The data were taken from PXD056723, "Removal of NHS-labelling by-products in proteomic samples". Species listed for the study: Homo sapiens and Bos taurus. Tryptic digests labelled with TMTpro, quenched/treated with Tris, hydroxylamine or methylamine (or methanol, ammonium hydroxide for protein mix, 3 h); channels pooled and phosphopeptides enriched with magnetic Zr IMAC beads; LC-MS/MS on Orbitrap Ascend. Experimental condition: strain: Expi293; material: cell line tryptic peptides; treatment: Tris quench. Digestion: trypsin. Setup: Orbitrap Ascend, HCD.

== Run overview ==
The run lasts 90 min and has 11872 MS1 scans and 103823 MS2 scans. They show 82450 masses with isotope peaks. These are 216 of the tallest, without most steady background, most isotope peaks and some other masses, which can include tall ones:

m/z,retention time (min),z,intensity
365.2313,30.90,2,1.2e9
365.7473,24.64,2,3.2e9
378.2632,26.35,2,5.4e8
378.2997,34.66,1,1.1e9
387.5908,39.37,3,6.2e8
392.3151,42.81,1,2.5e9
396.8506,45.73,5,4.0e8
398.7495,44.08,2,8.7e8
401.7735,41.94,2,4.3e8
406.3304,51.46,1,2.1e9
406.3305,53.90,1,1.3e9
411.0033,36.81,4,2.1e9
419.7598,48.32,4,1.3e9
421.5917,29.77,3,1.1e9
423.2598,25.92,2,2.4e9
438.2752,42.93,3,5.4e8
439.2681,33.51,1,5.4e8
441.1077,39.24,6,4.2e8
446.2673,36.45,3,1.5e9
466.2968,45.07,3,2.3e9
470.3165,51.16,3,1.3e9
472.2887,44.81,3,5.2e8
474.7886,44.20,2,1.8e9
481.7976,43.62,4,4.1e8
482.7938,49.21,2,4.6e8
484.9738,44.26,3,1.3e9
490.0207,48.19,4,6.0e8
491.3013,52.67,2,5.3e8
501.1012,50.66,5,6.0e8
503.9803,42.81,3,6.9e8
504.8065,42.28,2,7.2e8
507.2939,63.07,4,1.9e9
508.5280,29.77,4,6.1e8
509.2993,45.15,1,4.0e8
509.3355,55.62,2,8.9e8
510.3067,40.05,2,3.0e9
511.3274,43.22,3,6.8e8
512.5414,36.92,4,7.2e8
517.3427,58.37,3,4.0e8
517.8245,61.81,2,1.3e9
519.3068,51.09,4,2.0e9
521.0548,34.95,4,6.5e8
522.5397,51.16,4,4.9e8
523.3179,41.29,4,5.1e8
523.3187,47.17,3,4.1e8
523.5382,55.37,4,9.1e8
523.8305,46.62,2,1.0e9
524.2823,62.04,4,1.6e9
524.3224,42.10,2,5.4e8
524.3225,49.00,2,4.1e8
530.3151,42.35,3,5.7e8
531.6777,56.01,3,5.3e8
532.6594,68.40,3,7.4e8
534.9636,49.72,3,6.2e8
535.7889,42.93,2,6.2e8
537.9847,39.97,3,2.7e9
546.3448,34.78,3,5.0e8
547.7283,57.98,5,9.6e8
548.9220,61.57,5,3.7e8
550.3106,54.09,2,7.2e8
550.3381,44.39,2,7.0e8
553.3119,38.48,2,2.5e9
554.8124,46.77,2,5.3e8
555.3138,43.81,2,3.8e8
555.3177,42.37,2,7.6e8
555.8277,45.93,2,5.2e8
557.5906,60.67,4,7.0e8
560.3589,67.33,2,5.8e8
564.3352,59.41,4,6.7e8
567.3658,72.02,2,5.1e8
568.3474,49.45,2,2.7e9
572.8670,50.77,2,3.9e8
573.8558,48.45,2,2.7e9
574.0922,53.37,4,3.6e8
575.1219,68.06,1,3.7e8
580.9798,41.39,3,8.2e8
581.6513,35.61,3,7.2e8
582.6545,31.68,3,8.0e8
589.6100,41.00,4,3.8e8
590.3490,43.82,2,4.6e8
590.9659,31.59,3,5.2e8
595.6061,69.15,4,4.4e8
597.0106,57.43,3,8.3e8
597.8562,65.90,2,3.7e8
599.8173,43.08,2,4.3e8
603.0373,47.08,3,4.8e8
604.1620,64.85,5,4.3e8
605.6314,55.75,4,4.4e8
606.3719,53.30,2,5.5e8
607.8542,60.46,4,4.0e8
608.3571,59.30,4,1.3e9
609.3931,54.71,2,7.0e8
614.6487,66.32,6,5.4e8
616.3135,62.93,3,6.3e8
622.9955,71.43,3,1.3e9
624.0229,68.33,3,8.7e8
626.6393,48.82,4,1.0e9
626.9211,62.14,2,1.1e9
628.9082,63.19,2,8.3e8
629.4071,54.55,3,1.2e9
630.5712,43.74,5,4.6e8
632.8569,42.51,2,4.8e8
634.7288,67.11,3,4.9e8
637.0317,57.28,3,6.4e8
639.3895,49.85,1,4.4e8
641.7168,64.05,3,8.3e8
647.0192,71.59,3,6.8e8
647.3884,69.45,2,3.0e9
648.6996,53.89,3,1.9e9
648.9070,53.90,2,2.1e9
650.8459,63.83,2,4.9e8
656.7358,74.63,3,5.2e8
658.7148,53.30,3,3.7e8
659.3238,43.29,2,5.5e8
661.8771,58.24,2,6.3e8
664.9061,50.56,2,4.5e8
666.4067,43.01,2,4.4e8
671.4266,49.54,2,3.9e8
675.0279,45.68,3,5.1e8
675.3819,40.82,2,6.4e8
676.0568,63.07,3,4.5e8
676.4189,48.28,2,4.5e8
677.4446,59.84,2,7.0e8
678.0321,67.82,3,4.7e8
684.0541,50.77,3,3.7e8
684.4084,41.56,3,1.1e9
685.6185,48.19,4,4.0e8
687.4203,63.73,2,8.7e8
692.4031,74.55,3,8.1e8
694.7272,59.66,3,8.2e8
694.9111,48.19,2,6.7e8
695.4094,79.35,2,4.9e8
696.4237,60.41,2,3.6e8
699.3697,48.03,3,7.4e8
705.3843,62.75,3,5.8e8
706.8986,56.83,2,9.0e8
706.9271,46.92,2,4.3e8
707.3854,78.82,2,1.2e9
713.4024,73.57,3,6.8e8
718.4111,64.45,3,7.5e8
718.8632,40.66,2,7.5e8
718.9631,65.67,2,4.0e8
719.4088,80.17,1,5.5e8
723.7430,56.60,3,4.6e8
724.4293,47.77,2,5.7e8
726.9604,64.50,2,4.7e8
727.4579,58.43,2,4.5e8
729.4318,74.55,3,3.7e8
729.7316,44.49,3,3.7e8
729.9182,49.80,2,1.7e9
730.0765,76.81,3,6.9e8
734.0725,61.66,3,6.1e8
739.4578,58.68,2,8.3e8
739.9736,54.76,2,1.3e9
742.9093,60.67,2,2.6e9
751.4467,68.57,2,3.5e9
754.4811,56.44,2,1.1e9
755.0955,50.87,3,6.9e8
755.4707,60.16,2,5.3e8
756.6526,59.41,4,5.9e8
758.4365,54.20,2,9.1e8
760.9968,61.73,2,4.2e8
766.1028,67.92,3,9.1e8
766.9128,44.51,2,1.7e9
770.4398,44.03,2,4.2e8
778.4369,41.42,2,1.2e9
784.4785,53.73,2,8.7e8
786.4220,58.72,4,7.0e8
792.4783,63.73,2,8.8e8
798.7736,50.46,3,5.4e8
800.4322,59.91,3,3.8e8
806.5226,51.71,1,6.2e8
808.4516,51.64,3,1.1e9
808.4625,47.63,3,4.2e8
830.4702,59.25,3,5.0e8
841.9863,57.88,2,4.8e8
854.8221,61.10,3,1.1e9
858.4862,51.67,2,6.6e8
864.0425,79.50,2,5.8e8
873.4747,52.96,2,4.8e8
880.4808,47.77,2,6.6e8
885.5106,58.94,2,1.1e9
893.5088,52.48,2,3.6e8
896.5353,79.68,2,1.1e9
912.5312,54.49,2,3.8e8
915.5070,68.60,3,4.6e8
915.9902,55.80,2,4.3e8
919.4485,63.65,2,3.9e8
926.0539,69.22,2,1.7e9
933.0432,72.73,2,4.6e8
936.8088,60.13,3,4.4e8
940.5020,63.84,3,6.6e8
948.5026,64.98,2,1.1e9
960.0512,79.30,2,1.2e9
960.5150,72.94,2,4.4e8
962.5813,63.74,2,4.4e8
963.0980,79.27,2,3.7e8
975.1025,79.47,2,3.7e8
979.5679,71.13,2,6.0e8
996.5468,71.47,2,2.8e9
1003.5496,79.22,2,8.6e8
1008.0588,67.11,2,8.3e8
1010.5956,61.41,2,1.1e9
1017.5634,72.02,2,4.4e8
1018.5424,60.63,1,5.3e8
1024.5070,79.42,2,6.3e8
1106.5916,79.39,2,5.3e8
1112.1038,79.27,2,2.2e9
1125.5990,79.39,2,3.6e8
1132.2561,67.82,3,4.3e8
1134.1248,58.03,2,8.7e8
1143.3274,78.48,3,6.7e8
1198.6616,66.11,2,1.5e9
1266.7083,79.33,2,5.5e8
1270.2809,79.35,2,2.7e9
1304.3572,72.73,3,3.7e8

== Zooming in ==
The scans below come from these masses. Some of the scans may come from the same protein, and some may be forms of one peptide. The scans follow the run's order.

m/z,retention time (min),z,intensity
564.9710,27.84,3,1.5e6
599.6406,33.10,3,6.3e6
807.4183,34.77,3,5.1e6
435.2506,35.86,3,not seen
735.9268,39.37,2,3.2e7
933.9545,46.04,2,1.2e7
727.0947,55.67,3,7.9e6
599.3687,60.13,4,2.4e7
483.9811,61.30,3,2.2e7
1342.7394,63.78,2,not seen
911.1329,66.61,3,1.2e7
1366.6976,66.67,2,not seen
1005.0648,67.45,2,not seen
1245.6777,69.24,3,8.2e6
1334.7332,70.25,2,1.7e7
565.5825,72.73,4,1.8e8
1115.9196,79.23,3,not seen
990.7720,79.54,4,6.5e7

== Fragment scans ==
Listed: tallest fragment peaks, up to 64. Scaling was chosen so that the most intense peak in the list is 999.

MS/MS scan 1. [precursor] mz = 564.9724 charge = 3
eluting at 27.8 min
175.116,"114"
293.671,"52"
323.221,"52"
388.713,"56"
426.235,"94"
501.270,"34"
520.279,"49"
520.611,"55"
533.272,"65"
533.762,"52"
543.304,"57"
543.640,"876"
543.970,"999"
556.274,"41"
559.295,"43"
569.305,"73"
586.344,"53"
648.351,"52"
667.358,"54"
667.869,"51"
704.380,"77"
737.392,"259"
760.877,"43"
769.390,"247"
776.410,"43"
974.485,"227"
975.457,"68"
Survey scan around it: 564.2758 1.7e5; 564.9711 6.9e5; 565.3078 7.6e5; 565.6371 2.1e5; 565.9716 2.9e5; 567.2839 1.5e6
ID: [TMTpro]-GASQAGM[Oxidation]LAPGTRR
Assignment confidence: 0.90
Fragment annotation: y1 at 175.116, y5^2+ at 293.671, parent-NH3^3+ at 559.295, y5-NH3 at 569.305, b4 at 648.351, b6 at 776.410

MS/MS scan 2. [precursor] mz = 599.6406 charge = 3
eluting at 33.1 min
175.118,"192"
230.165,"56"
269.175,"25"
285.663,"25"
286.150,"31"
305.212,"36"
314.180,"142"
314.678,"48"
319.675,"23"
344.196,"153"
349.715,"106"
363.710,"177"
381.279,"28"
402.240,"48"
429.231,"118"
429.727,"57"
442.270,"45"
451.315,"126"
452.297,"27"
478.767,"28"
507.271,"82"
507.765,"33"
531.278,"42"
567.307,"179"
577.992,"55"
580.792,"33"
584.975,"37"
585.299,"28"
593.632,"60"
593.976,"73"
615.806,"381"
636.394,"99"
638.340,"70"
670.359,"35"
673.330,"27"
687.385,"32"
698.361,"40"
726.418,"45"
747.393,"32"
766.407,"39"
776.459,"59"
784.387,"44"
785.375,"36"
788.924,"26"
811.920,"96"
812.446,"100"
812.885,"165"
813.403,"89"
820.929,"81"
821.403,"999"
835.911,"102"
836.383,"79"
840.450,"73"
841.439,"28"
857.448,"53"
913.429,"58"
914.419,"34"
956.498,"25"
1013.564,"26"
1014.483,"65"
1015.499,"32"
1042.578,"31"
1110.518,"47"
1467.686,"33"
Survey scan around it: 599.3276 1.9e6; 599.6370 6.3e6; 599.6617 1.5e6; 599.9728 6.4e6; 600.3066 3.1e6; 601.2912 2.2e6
ID: [TMTpro]-FDAQTGADREVQR
Assignment confidence: 0.99
Fragment annotation: y1 at 175.118, y2-NH3 at 286.150, cleaved tag at 305.212, y5^2+ at 344.196, y3 at 402.240, y4 at 531.278, b2 at 567.307, parent-H2O^3+ at 593.632, parent-NH3^3+ at 593.976, y11^2+ at 615.806, b3 at 638.340, y5-NH3 at 670.359, y12^2+ at 673.330, y5 at 687.385, b4 at 766.407, y6-H2O at 784.387, y6-NH3 at 785.375, b12^2+ at 811.920, y8-NH3 at 913.429, y9-NH3 at 1014.483, b8 at 1110.518

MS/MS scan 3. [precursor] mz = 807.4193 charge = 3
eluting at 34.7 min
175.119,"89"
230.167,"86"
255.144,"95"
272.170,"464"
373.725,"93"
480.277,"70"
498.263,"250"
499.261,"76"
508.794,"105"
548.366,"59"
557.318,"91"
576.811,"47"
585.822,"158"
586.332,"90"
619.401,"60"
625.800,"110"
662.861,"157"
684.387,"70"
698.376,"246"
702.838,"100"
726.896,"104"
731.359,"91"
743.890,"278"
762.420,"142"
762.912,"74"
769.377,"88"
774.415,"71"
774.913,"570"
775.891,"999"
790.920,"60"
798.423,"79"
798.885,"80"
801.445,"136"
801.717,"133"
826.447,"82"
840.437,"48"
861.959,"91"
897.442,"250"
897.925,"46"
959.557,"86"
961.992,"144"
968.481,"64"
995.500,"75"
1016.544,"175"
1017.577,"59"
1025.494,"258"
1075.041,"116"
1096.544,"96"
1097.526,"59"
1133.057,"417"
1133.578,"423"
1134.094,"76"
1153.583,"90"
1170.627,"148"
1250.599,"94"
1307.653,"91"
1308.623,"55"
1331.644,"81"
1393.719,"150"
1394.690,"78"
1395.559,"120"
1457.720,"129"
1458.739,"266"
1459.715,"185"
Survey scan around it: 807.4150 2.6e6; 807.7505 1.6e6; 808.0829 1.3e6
ID: [TMTpro]-LRGDAAAGPGPGAGAGAAAEPEPR
Assignment confidence: 0.99
Fragment annotation: y1 at 175.119, y2-NH3 at 255.144, y2 at 272.170, b4^2+ at 373.725, b7^2+ at 480.277, y4 at 498.263, b8^2+ at 508.794, b9^2+ at 557.318, b10-H2O^2+ at 576.811, b10^2+ at 585.822, y14^2+ at 625.800, b12^2+ at 662.861, b13^2+ at 698.376, y16^2+ at 702.838, b14^2+ at 726.896, y17^2+ at 731.359, b15^2+ at 762.420, y7 at 769.377, b16^2+ at 790.920, b17^2+ at 826.447, y8 at 840.437, b18^2+ at 861.959, y9 at 897.442, b7 at 959.557, b20^2+ at 961.992, y10 at 968.481, y11 at 1025.494, b22^2+ at 1075.041, y12 at 1096.544, b10 at 1170.627, y14 at 1250.599, y15 at 1307.653

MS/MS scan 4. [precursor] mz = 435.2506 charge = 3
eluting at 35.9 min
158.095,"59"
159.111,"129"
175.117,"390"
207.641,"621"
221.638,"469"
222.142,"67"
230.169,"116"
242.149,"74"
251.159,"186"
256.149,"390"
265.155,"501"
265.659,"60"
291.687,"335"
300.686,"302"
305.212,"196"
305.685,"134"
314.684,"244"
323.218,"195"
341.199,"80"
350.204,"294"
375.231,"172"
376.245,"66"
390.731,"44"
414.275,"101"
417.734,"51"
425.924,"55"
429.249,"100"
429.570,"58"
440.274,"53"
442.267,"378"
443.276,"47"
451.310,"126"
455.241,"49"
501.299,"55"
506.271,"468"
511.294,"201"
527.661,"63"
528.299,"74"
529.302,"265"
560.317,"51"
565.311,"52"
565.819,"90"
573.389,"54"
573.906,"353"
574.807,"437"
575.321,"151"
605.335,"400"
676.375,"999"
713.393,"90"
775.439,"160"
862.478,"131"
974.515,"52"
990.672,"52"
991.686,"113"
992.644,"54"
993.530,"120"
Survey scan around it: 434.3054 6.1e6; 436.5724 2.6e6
ID: [TMTpro]-HSVAVMTVR
Assignment confidence: 0.99
Fragment annotation: y1-NH3 at 158.095, y1 at 175.117, b1^2+ at 221.638, b1^2+ isotope at 222.142, b2-H2O^2+ at 256.149, b2^2+ at 265.155, cleaved tag at 305.212, b3-H2O^2+ at 305.685, b3^2+ at 314.684, b4-H2O^2+ at 341.199, b4^2+ at 350.204, y3 at 375.231, b5-H2O^2+ at 390.731, a1 at 414.275, parent-H2O^3+ at 429.249, parent-NH3^3+ at 429.570, b1 at 442.267, a2 at 501.299, y4 at 506.271, b2-H2O at 511.294, b2 at 529.302, b8^2+ at 565.311, y5 at 605.335, y6 at 676.375, y7 at 775.439, y8 at 862.478

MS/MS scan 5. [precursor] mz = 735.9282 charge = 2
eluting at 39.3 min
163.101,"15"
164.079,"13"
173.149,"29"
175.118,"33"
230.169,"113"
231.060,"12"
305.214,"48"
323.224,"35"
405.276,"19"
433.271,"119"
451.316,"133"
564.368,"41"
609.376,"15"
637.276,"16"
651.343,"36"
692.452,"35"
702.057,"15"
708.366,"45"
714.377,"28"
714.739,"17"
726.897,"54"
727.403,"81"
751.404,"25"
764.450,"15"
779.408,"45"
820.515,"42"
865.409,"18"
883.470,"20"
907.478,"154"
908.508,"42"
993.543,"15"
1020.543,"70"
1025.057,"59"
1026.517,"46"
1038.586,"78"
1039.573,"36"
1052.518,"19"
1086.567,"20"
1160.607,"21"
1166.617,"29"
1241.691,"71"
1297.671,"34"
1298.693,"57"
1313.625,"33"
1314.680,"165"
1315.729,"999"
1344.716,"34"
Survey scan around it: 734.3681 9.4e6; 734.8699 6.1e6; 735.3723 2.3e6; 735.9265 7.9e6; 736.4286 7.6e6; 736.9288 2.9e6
ID: [TMTpro]-QMSGAQIK[TMTpro]
Assignment confidence: 0.99
Fragment annotation: cleaved tag at 305.214, a1 at 405.276, b1 at 433.271, y1 at 451.316, b3 at 651.343, y3 at 692.452, b4 at 708.366, a5 at 751.404, b5 at 779.408, y5 at 820.515, b7 at 1020.543, y7 at 1038.586

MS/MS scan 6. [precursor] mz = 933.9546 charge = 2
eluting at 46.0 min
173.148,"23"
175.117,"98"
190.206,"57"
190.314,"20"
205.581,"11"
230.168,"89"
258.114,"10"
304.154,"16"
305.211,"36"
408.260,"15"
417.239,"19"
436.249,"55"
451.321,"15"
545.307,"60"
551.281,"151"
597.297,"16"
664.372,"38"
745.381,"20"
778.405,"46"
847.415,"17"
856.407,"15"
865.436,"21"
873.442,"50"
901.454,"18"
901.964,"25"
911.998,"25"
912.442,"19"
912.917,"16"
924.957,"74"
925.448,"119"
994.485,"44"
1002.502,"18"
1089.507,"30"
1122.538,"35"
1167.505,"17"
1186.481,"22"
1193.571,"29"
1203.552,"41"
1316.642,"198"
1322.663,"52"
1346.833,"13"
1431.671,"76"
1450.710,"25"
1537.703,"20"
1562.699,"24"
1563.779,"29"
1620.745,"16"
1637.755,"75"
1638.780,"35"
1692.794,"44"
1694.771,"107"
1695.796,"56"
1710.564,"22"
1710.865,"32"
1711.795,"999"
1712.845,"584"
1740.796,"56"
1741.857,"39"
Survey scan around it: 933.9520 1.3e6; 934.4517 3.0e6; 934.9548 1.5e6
ID: [TMTpro]-MDLNSEQAEQLER
Assignment confidence: 0.99
Fragment annotation: y1 at 175.117, cleaved tag at 305.211, a1 at 408.260, y3 at 417.239, b1 at 436.249, y4 at 545.307, b2 at 551.281, b3 at 664.372, y6 at 745.381, b4 at 778.405, b5-H2O at 847.415, y7-NH3 at 856.407, b5 at 865.436, y7 at 873.442, parent-H2O^2+ at 924.957, parent-NH3^2+ at 925.448, b6 at 994.485, y8 at 1002.502, y9 at 1089.507, b7 at 1122.538, b8 at 1193.571, y10 at 1203.552, y11 at 1316.642, y12 at 1431.671, b11 at 1563.779, b12 at 1692.794

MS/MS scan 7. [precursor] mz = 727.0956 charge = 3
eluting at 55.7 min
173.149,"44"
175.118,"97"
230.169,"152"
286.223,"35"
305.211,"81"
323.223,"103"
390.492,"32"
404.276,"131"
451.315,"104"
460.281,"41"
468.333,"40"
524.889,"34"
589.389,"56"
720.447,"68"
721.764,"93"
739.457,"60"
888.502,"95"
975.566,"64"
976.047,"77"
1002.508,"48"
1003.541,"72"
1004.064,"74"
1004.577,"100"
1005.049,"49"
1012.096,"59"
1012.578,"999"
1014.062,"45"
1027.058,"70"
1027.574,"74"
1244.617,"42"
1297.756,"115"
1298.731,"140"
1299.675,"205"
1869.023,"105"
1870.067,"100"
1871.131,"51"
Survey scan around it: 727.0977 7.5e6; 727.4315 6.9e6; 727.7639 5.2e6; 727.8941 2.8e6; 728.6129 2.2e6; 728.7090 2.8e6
ID: [TMTpro]-VVK[TMTpro]LENGEIETIAR
Assignment confidence: 0.90
Fragment annotation: y1 at 175.118, cleaved tag at 305.211, b1 at 404.276, y4 at 460.281, b3^2+ at 468.333, b5^2+ at 589.389, b8^2+ at 739.457, y13^2+ at 888.502, y9 at 1002.508, y11 at 1244.617

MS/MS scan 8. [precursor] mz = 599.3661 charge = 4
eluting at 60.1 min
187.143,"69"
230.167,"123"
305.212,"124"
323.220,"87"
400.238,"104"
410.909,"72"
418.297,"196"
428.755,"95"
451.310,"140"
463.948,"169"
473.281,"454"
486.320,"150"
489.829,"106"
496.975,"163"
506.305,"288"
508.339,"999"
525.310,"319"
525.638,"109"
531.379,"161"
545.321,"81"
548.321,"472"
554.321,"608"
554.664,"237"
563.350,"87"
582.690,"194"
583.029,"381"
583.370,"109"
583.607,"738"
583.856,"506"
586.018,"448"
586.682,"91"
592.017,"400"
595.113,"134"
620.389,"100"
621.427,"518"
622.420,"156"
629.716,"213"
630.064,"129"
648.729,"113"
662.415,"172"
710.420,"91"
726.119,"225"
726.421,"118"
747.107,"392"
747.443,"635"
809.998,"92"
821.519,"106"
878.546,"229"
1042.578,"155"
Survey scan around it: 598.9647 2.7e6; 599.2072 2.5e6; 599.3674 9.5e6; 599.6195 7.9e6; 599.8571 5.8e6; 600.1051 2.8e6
ID: [TMTpro]-LLMHGK[TMTpro]EVGSIIGK[TMTpro]
Assignment confidence: 0.99
Fragment annotation: cleaved tag at 305.212, b4^2+ at 400.238, b1 at 418.297, b5^2+ at 428.755, y1 at 451.310, b7^3+ at 473.281, b8^3+ at 506.305, y2 at 508.339, b9^3+ at 525.310, b2 at 531.379, y8-NH3^2+ at 545.321, b10^3+ at 554.321, b11^3+ at 592.017, parent-NH3^4+ at 595.113, y3 at 621.427, b12^3+ at 629.716, b13^3+ at 648.729, b3 at 662.415, y5 at 821.519, y6 at 878.546

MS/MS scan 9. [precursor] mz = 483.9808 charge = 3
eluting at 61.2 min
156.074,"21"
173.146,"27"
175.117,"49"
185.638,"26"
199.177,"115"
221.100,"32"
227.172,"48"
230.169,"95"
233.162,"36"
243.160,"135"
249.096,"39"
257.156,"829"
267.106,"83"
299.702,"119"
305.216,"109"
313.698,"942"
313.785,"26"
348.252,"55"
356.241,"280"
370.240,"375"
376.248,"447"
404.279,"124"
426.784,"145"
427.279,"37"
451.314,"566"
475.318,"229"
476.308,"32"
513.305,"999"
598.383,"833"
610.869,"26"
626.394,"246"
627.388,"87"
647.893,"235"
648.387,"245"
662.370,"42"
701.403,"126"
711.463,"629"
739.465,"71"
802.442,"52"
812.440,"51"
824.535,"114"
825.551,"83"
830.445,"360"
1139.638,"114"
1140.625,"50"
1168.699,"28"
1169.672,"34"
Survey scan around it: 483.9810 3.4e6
ID: [TMTpro]-AHLLLFK[TMTpro]
Assignment confidence: 0.85
Other candidates: [TMTpro]-AHLILFK[TMTpro] (0.10)
I/L variants: identical fragment masses.
Fragment annotation for the first candidate: int. LL-CO at 199.177, int. LL at 227.172, b2^2+ at 257.156, y2^2+ at 299.702, b3^2+ at 313.698, a1 at 348.252, y3^2+ at 356.241, b4^2+ at 370.240, b1 at 376.248, b5^2+ at 426.784, y1 at 451.314, b2 at 513.305, y2 at 598.383, b3 at 626.394, y3 at 711.463, b4 at 739.465, y4 at 824.535

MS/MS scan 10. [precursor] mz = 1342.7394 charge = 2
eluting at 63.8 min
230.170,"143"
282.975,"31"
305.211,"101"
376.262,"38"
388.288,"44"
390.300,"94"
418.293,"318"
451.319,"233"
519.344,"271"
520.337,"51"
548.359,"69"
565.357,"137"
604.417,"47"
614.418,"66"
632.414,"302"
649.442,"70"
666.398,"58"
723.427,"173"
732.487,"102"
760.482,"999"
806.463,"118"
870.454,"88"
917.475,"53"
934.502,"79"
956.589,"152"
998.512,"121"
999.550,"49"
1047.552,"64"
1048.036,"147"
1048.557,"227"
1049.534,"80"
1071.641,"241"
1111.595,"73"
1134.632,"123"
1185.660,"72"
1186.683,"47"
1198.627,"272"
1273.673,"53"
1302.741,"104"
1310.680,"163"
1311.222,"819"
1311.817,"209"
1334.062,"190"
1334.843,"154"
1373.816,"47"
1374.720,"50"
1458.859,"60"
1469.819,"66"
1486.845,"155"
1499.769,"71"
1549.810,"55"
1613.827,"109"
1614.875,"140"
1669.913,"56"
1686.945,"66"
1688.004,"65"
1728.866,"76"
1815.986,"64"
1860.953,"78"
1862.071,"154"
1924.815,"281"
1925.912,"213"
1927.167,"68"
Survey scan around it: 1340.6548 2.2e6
ID: [TMTpro]-LTLQPVDNSTISLQM[Oxidation]GTNK[TMTpro]
Assignment confidence: 0.99
Fragment annotation: cleaved tag at 305.211, a1 at 390.300, b1 at 418.293, y1 at 451.319, b2 at 519.344, y2 at 565.357, b3-H2O at 614.418, b3 at 632.414, y3 at 666.398, y4 at 723.427, a4 at 732.487, b4 at 760.482, y5-CH4SO at 806.463, y5 at 870.454, b6 at 956.589, y6 at 998.512, b7 at 1071.641, y7 at 1111.595, y8-CH4SO at 1134.632, b8 at 1185.660, y8 at 1198.627, b11-NH3 at 1469.819, b11 at 1486.845, y11 at 1499.769, y12 at 1613.827, b13-NH3 at 1669.913, b13 at 1686.945, y13 at 1728.866

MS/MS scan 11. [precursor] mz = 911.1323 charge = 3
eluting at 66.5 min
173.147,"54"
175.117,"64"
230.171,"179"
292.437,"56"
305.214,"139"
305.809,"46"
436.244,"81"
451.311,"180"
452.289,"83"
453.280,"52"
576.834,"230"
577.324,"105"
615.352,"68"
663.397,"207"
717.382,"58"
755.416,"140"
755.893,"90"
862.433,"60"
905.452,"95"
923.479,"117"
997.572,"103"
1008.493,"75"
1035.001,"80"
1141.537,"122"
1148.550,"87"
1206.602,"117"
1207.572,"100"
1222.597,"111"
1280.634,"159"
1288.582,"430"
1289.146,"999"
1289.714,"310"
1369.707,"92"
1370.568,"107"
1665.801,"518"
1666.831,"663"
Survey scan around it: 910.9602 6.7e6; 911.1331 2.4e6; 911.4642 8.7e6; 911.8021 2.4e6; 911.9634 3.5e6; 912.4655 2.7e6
ID: [TMTpro]-MNLSEEVDLEDYVARPDK[TMTpro]
Assignment confidence: 0.90
Fragment annotation: cleaved tag at 305.214, b1 at 436.244, y1 at 451.311, y7^2+ at 576.834, y3 at 663.397, y10^2+ at 755.416, b5-NH3 at 862.433, parent-NH3^3+ at 905.452, b6 at 1008.493, b15^2+ at 1035.001, b8 at 1222.597

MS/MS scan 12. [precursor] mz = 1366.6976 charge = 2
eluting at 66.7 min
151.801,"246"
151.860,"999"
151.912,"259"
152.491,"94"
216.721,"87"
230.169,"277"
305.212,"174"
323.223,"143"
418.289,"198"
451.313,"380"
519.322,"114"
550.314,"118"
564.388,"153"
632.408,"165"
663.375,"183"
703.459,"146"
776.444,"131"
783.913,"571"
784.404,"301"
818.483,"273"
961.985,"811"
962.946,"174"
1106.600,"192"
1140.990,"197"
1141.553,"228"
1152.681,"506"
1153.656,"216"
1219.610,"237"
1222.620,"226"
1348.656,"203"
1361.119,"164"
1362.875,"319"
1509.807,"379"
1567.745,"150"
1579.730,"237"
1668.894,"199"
ID: [TMTpro]-MNLSEEVDLEDYVARPDK[TMTpro] picked at isotope +1
Assignment confidence: 0.60
Fragment annotation: cleaved tag at 305.212, y1 at 451.313, b3 at 663.375, y10 at 1509.807, b11 at 1579.730

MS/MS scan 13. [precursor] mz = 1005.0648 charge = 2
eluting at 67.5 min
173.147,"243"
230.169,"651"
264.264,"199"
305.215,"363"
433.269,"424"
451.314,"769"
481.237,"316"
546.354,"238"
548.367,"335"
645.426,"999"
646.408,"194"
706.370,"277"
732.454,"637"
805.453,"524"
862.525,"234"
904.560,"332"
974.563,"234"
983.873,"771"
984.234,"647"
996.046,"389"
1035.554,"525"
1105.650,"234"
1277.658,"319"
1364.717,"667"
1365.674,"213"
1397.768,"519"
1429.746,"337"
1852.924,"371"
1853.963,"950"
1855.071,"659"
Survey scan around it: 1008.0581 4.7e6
ID: [TMTpro]-QIC[Carbamidomethyl]VVMLESPPK[TMTpro]
Assignment confidence: 0.99
Fragment annotation: cleaved tag at 305.215, b1 at 433.269, y1 at 451.314, b2 at 546.354, y2 at 548.367, y3 at 645.426, y4 at 732.454, b4 at 805.453, y6 at 974.563, parent-H2O^2+ at 996.046, b6 at 1035.554, b9 at 1364.717

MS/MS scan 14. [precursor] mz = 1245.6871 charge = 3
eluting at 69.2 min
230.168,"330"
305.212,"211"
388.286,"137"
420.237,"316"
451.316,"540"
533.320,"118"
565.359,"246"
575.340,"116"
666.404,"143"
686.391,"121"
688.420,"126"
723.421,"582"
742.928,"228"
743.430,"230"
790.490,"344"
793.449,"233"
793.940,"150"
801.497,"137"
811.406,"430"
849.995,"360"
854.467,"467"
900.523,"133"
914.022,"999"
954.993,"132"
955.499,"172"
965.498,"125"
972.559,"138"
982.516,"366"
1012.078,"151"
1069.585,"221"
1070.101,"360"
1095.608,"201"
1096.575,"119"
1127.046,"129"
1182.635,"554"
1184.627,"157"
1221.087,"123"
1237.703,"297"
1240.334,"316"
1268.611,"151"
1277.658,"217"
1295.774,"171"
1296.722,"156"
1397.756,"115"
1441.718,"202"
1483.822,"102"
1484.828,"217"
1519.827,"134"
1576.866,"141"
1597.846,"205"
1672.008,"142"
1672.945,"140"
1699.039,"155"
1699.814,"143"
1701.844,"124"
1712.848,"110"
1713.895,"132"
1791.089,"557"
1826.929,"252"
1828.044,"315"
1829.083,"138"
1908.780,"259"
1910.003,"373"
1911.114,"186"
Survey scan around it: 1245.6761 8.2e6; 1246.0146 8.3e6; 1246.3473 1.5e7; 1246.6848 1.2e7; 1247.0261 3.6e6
Compared with scan 10, this peptide measures about 1050.58 Da heavier. Shared peaks include that scan's y1, y2, y3 and y4.
ID: [TMTpro]-DIYDQK[TMTpro]LTLQPVDNSTISLQMGTNK[TMTpro]
Assignment confidence: 0.90
Fragment annotation: cleaved tag at 305.212, b1 at 420.237, y1 at 451.316, b2 at 533.320, y2 at 565.359, y3 at 666.404, b6^2+ at 686.391, y4 at 723.421, b7^2+ at 742.928, b7^2+ isotope at 743.430, b8^2+ at 793.449, b4 at 811.406, b9^2+ at 849.995, y5 at 854.467, b10^2+ at 914.022, y15^2+ at 954.993, y15^2+ isotope at 955.499, y6-NH3 at 965.498, y6 at 982.516, b12^2+ at 1012.078, b13^2+ at 1069.585, y7 at 1095.608, y8 at 1182.635, y11 at 1483.822, b7 at 1484.828, y12 at 1597.846, y13 at 1712.848

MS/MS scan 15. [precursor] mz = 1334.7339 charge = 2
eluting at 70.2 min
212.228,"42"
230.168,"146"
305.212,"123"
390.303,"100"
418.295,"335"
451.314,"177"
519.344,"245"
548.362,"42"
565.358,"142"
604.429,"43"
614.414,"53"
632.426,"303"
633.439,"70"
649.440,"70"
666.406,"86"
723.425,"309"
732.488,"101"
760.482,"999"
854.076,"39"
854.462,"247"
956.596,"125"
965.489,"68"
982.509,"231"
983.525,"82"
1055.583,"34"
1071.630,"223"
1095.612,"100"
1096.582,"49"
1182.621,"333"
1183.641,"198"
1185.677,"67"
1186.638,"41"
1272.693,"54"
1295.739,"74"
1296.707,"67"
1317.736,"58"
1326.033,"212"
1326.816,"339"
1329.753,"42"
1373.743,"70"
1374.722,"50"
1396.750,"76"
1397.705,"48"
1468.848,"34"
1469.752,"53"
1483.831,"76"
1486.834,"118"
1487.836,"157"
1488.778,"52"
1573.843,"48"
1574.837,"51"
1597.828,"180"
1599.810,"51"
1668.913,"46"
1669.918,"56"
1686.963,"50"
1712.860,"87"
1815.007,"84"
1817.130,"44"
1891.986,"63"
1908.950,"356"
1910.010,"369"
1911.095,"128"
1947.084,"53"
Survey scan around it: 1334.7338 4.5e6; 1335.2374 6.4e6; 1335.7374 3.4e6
Relative to scan 10, this peptide measures about 16.01 Da lighter. Recurring here: scan 10's b7, b8, b11, b13, y1, y2, y3 and y4. Shifted by that mass: that scan's y5 to 854.462, y6 to 982.509, y8 to 1182.621, y12 to 1597.828, y13 to 1712.860.
ID: [TMTpro]-LTLQPVDNSTISLQMGTNK[TMTpro]
Assignment confidence: 0.99
Fragment annotation: cleaved tag at 305.212, a1 at 390.303, b1 at 418.295, y1 at 451.314, b2 at 519.344, y2 at 565.358, a3 at 604.429, b3-H2O at 614.414, b3 at 632.426, y3 at 666.406, y4 at 723.425, a4 at 732.488, b4 at 760.482, y5 at 854.462, b6 at 956.596, y6-NH3 at 965.489, y6 at 982.509, b7 at 1071.630, y7 at 1095.612, y8 at 1182.621, b8 at 1185.677, b9 at 1272.693, y9 at 1295.739, b10 at 1373.743, y10 at 1396.750, b11-H2O at 1468.848, y11 at 1483.831, b11 at 1486.834, b11 isotope at 1487.836, b12 at 1573.843, b12 isotope at 1574.837, y12 at 1597.828, b13-H2O at 1668.913, b13-NH3 at 1669.918, b13 at 1686.963, y13 at 1712.860, b14 at 1815.007, y15-NH3 at 1891.986, y15 at 1908.950

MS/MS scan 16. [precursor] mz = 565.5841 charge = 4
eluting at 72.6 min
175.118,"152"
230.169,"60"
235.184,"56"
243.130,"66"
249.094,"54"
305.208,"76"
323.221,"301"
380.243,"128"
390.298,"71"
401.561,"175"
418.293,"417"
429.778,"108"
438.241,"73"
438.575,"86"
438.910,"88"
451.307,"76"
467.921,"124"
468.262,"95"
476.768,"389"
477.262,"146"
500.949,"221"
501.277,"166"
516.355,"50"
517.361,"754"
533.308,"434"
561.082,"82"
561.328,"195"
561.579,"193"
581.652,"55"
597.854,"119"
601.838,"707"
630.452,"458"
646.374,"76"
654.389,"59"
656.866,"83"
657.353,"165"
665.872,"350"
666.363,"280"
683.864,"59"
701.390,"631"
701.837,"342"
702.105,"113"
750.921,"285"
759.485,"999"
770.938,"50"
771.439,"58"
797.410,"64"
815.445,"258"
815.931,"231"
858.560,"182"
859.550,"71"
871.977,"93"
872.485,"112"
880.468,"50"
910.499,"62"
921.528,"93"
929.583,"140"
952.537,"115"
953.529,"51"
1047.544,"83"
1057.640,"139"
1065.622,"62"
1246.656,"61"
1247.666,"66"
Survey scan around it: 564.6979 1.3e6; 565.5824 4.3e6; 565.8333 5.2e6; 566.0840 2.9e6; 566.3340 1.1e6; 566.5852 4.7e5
ID: not identified

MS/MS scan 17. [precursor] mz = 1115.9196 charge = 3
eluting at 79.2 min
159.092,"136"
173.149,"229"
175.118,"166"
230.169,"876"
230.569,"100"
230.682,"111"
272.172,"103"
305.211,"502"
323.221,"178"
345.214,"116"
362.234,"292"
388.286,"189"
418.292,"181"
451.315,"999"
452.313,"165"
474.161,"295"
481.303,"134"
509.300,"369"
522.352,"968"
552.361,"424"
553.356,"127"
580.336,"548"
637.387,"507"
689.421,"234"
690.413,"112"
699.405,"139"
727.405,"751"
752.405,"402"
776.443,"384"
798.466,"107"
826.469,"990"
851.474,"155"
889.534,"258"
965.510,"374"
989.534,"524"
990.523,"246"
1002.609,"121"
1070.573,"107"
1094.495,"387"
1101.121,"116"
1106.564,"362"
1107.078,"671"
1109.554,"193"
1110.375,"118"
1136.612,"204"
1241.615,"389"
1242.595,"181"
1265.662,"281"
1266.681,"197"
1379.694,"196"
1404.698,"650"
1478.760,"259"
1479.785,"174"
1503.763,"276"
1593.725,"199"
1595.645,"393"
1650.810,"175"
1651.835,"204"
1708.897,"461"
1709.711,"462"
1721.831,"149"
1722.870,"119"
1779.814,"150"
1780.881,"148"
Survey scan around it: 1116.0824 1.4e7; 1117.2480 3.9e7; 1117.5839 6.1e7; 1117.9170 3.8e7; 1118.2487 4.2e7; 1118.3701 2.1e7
ID: [TMTpro]-DGLVSLLTTSEGADEPQRLQFPLPTAQR picked at isotope +2
Assignment confidence: 0.40
Other candidates: [TMTpro]-DGLVSLLTTSEGADEPQ[Deamidated]RLQFPLPTAQR picked at isotope +1 (0.05); [TMTpro]-DGLVSLLTTSEGADEPQRLQFPLPTAQ[Deamidated]R picked at isotope +1 (0.05)
Deamidation and a 13C precursor both add about 1 Da.
Fragment annotation for the first candidate: y1 at 175.118, cleaved tag at 305.211, b4 at 689.421, b5 at 776.443, b6 at 889.534, b7 at 1002.609

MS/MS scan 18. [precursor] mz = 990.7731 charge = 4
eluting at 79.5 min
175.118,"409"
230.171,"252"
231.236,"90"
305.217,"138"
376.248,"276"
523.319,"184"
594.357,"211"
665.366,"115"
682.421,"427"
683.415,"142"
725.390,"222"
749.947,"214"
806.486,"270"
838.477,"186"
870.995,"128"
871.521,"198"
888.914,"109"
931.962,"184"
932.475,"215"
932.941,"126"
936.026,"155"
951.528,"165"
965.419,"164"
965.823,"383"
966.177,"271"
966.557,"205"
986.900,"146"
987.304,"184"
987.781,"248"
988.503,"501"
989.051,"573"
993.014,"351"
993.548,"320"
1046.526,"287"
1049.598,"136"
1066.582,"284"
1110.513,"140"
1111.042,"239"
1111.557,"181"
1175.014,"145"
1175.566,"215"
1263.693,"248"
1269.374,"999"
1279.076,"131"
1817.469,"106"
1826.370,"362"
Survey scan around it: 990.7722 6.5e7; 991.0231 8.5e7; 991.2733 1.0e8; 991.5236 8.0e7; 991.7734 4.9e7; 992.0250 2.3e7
ID: [TMTpro]-AFAMIIDK[TMTpro]LEEDISSSMTNSTAASRPPVTLR
Assignment confidence: 0.90
Fragment annotation: y1 at 175.118, b1 at 376.248, b2 at 523.319, b3 at 594.357, y6 at 682.421, b4 at 725.390, b8^2+ at 749.947, b9^2+ at 806.486, b5 at 838.477, b10^2+ at 870.995, y18^2+ at 931.962, y19^2+ at 988.503, b13^2+ at 1049.598, b7 at 1066.582

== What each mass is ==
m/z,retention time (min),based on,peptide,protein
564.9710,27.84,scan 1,[TMTpro]-GASQAGM[Oxidation]LAPGTRR,CNN3
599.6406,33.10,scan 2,[TMTpro]-FDAQTGADREVQR,PSMC4
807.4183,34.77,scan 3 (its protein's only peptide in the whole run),[TMTpro]-LRGDAAAGPGPGAGAGAAAEPEPR,NXN (rests on one peptide)
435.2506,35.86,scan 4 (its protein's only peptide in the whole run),[TMTpro]-HSVAVMTVR,RIOK1 (rests on one peptide)
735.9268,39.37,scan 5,[TMTpro]-QMSGAQIK[TMTpro],PCBP2 (or a close relative)
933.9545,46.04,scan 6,[TMTpro]-MDLNSEQAEQLER,FAM98B
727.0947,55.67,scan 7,[TMTpro]-VVK[TMTpro]LENGEIETIAR,APMAP
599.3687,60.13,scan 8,[TMTpro]-LLMHGK[TMTpro]EVGSIIGK[TMTpro],PCBP2 (or a close relative)
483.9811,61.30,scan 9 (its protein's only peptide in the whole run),[TMTpro]-AHLLLFK[TMTpro],BUB1B (or a close relative) (rests on one peptide)
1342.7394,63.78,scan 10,[TMTpro]-LTLQPVDNSTISLQM[Oxidation]GTNK[TMTpro],CNN3
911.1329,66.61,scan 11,[TMTpro]-MNLSEEVDLEDYVARPDK[TMTpro],PSMC4
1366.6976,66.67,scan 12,[TMTpro]-MNLSEEVDLEDYVARPDK[TMTpro] picked at isotope +1 (uncertain),"PSMC4, if the peptide is right"
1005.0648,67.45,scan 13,[TMTpro]-QIC[Carbamidomethyl]VVMLESPPK[TMTpro],a variant or close relative of PCBP2
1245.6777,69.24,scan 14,[TMTpro]-DIYDQK[TMTpro]LTLQPVDNSTISLQMGTNK[TMTpro],CNN3
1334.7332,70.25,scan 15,[TMTpro]-LTLQPVDNSTISLQMGTNK[TMTpro],CNN3
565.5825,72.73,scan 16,unlabelled,-
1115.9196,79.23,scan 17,[TMTpro]-DGLVSLLTTSEGADEPQRLQFPLPTAQR picked at isotope +2 (only a guess),"GALK1, if the peptide is right"
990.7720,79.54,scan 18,[TMTpro]-AFAMIIDK[TMTpro]LEEDISSSMTNSTAASRPPVTLR,PCBP2

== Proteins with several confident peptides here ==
- Scans 1, 10, 14 and 15: 3 peptides of Calponin-3 (CNN3, Q15417). These scans cover residues 213-251 of its 329 residues.
- Scans 2 and 11: 2 peptides of 26S proteasome regulatory subunit 6B (PSMC4, P43686). These scans cover residues 275-287 and 352-369 of its 418 residues. Scan 12 may belong here too.
- Scans 5, 8, 13 and 18: 4 peptides of Poly(rC)-binding protein 2 (PCBP2, Q15366) or of its close relatives.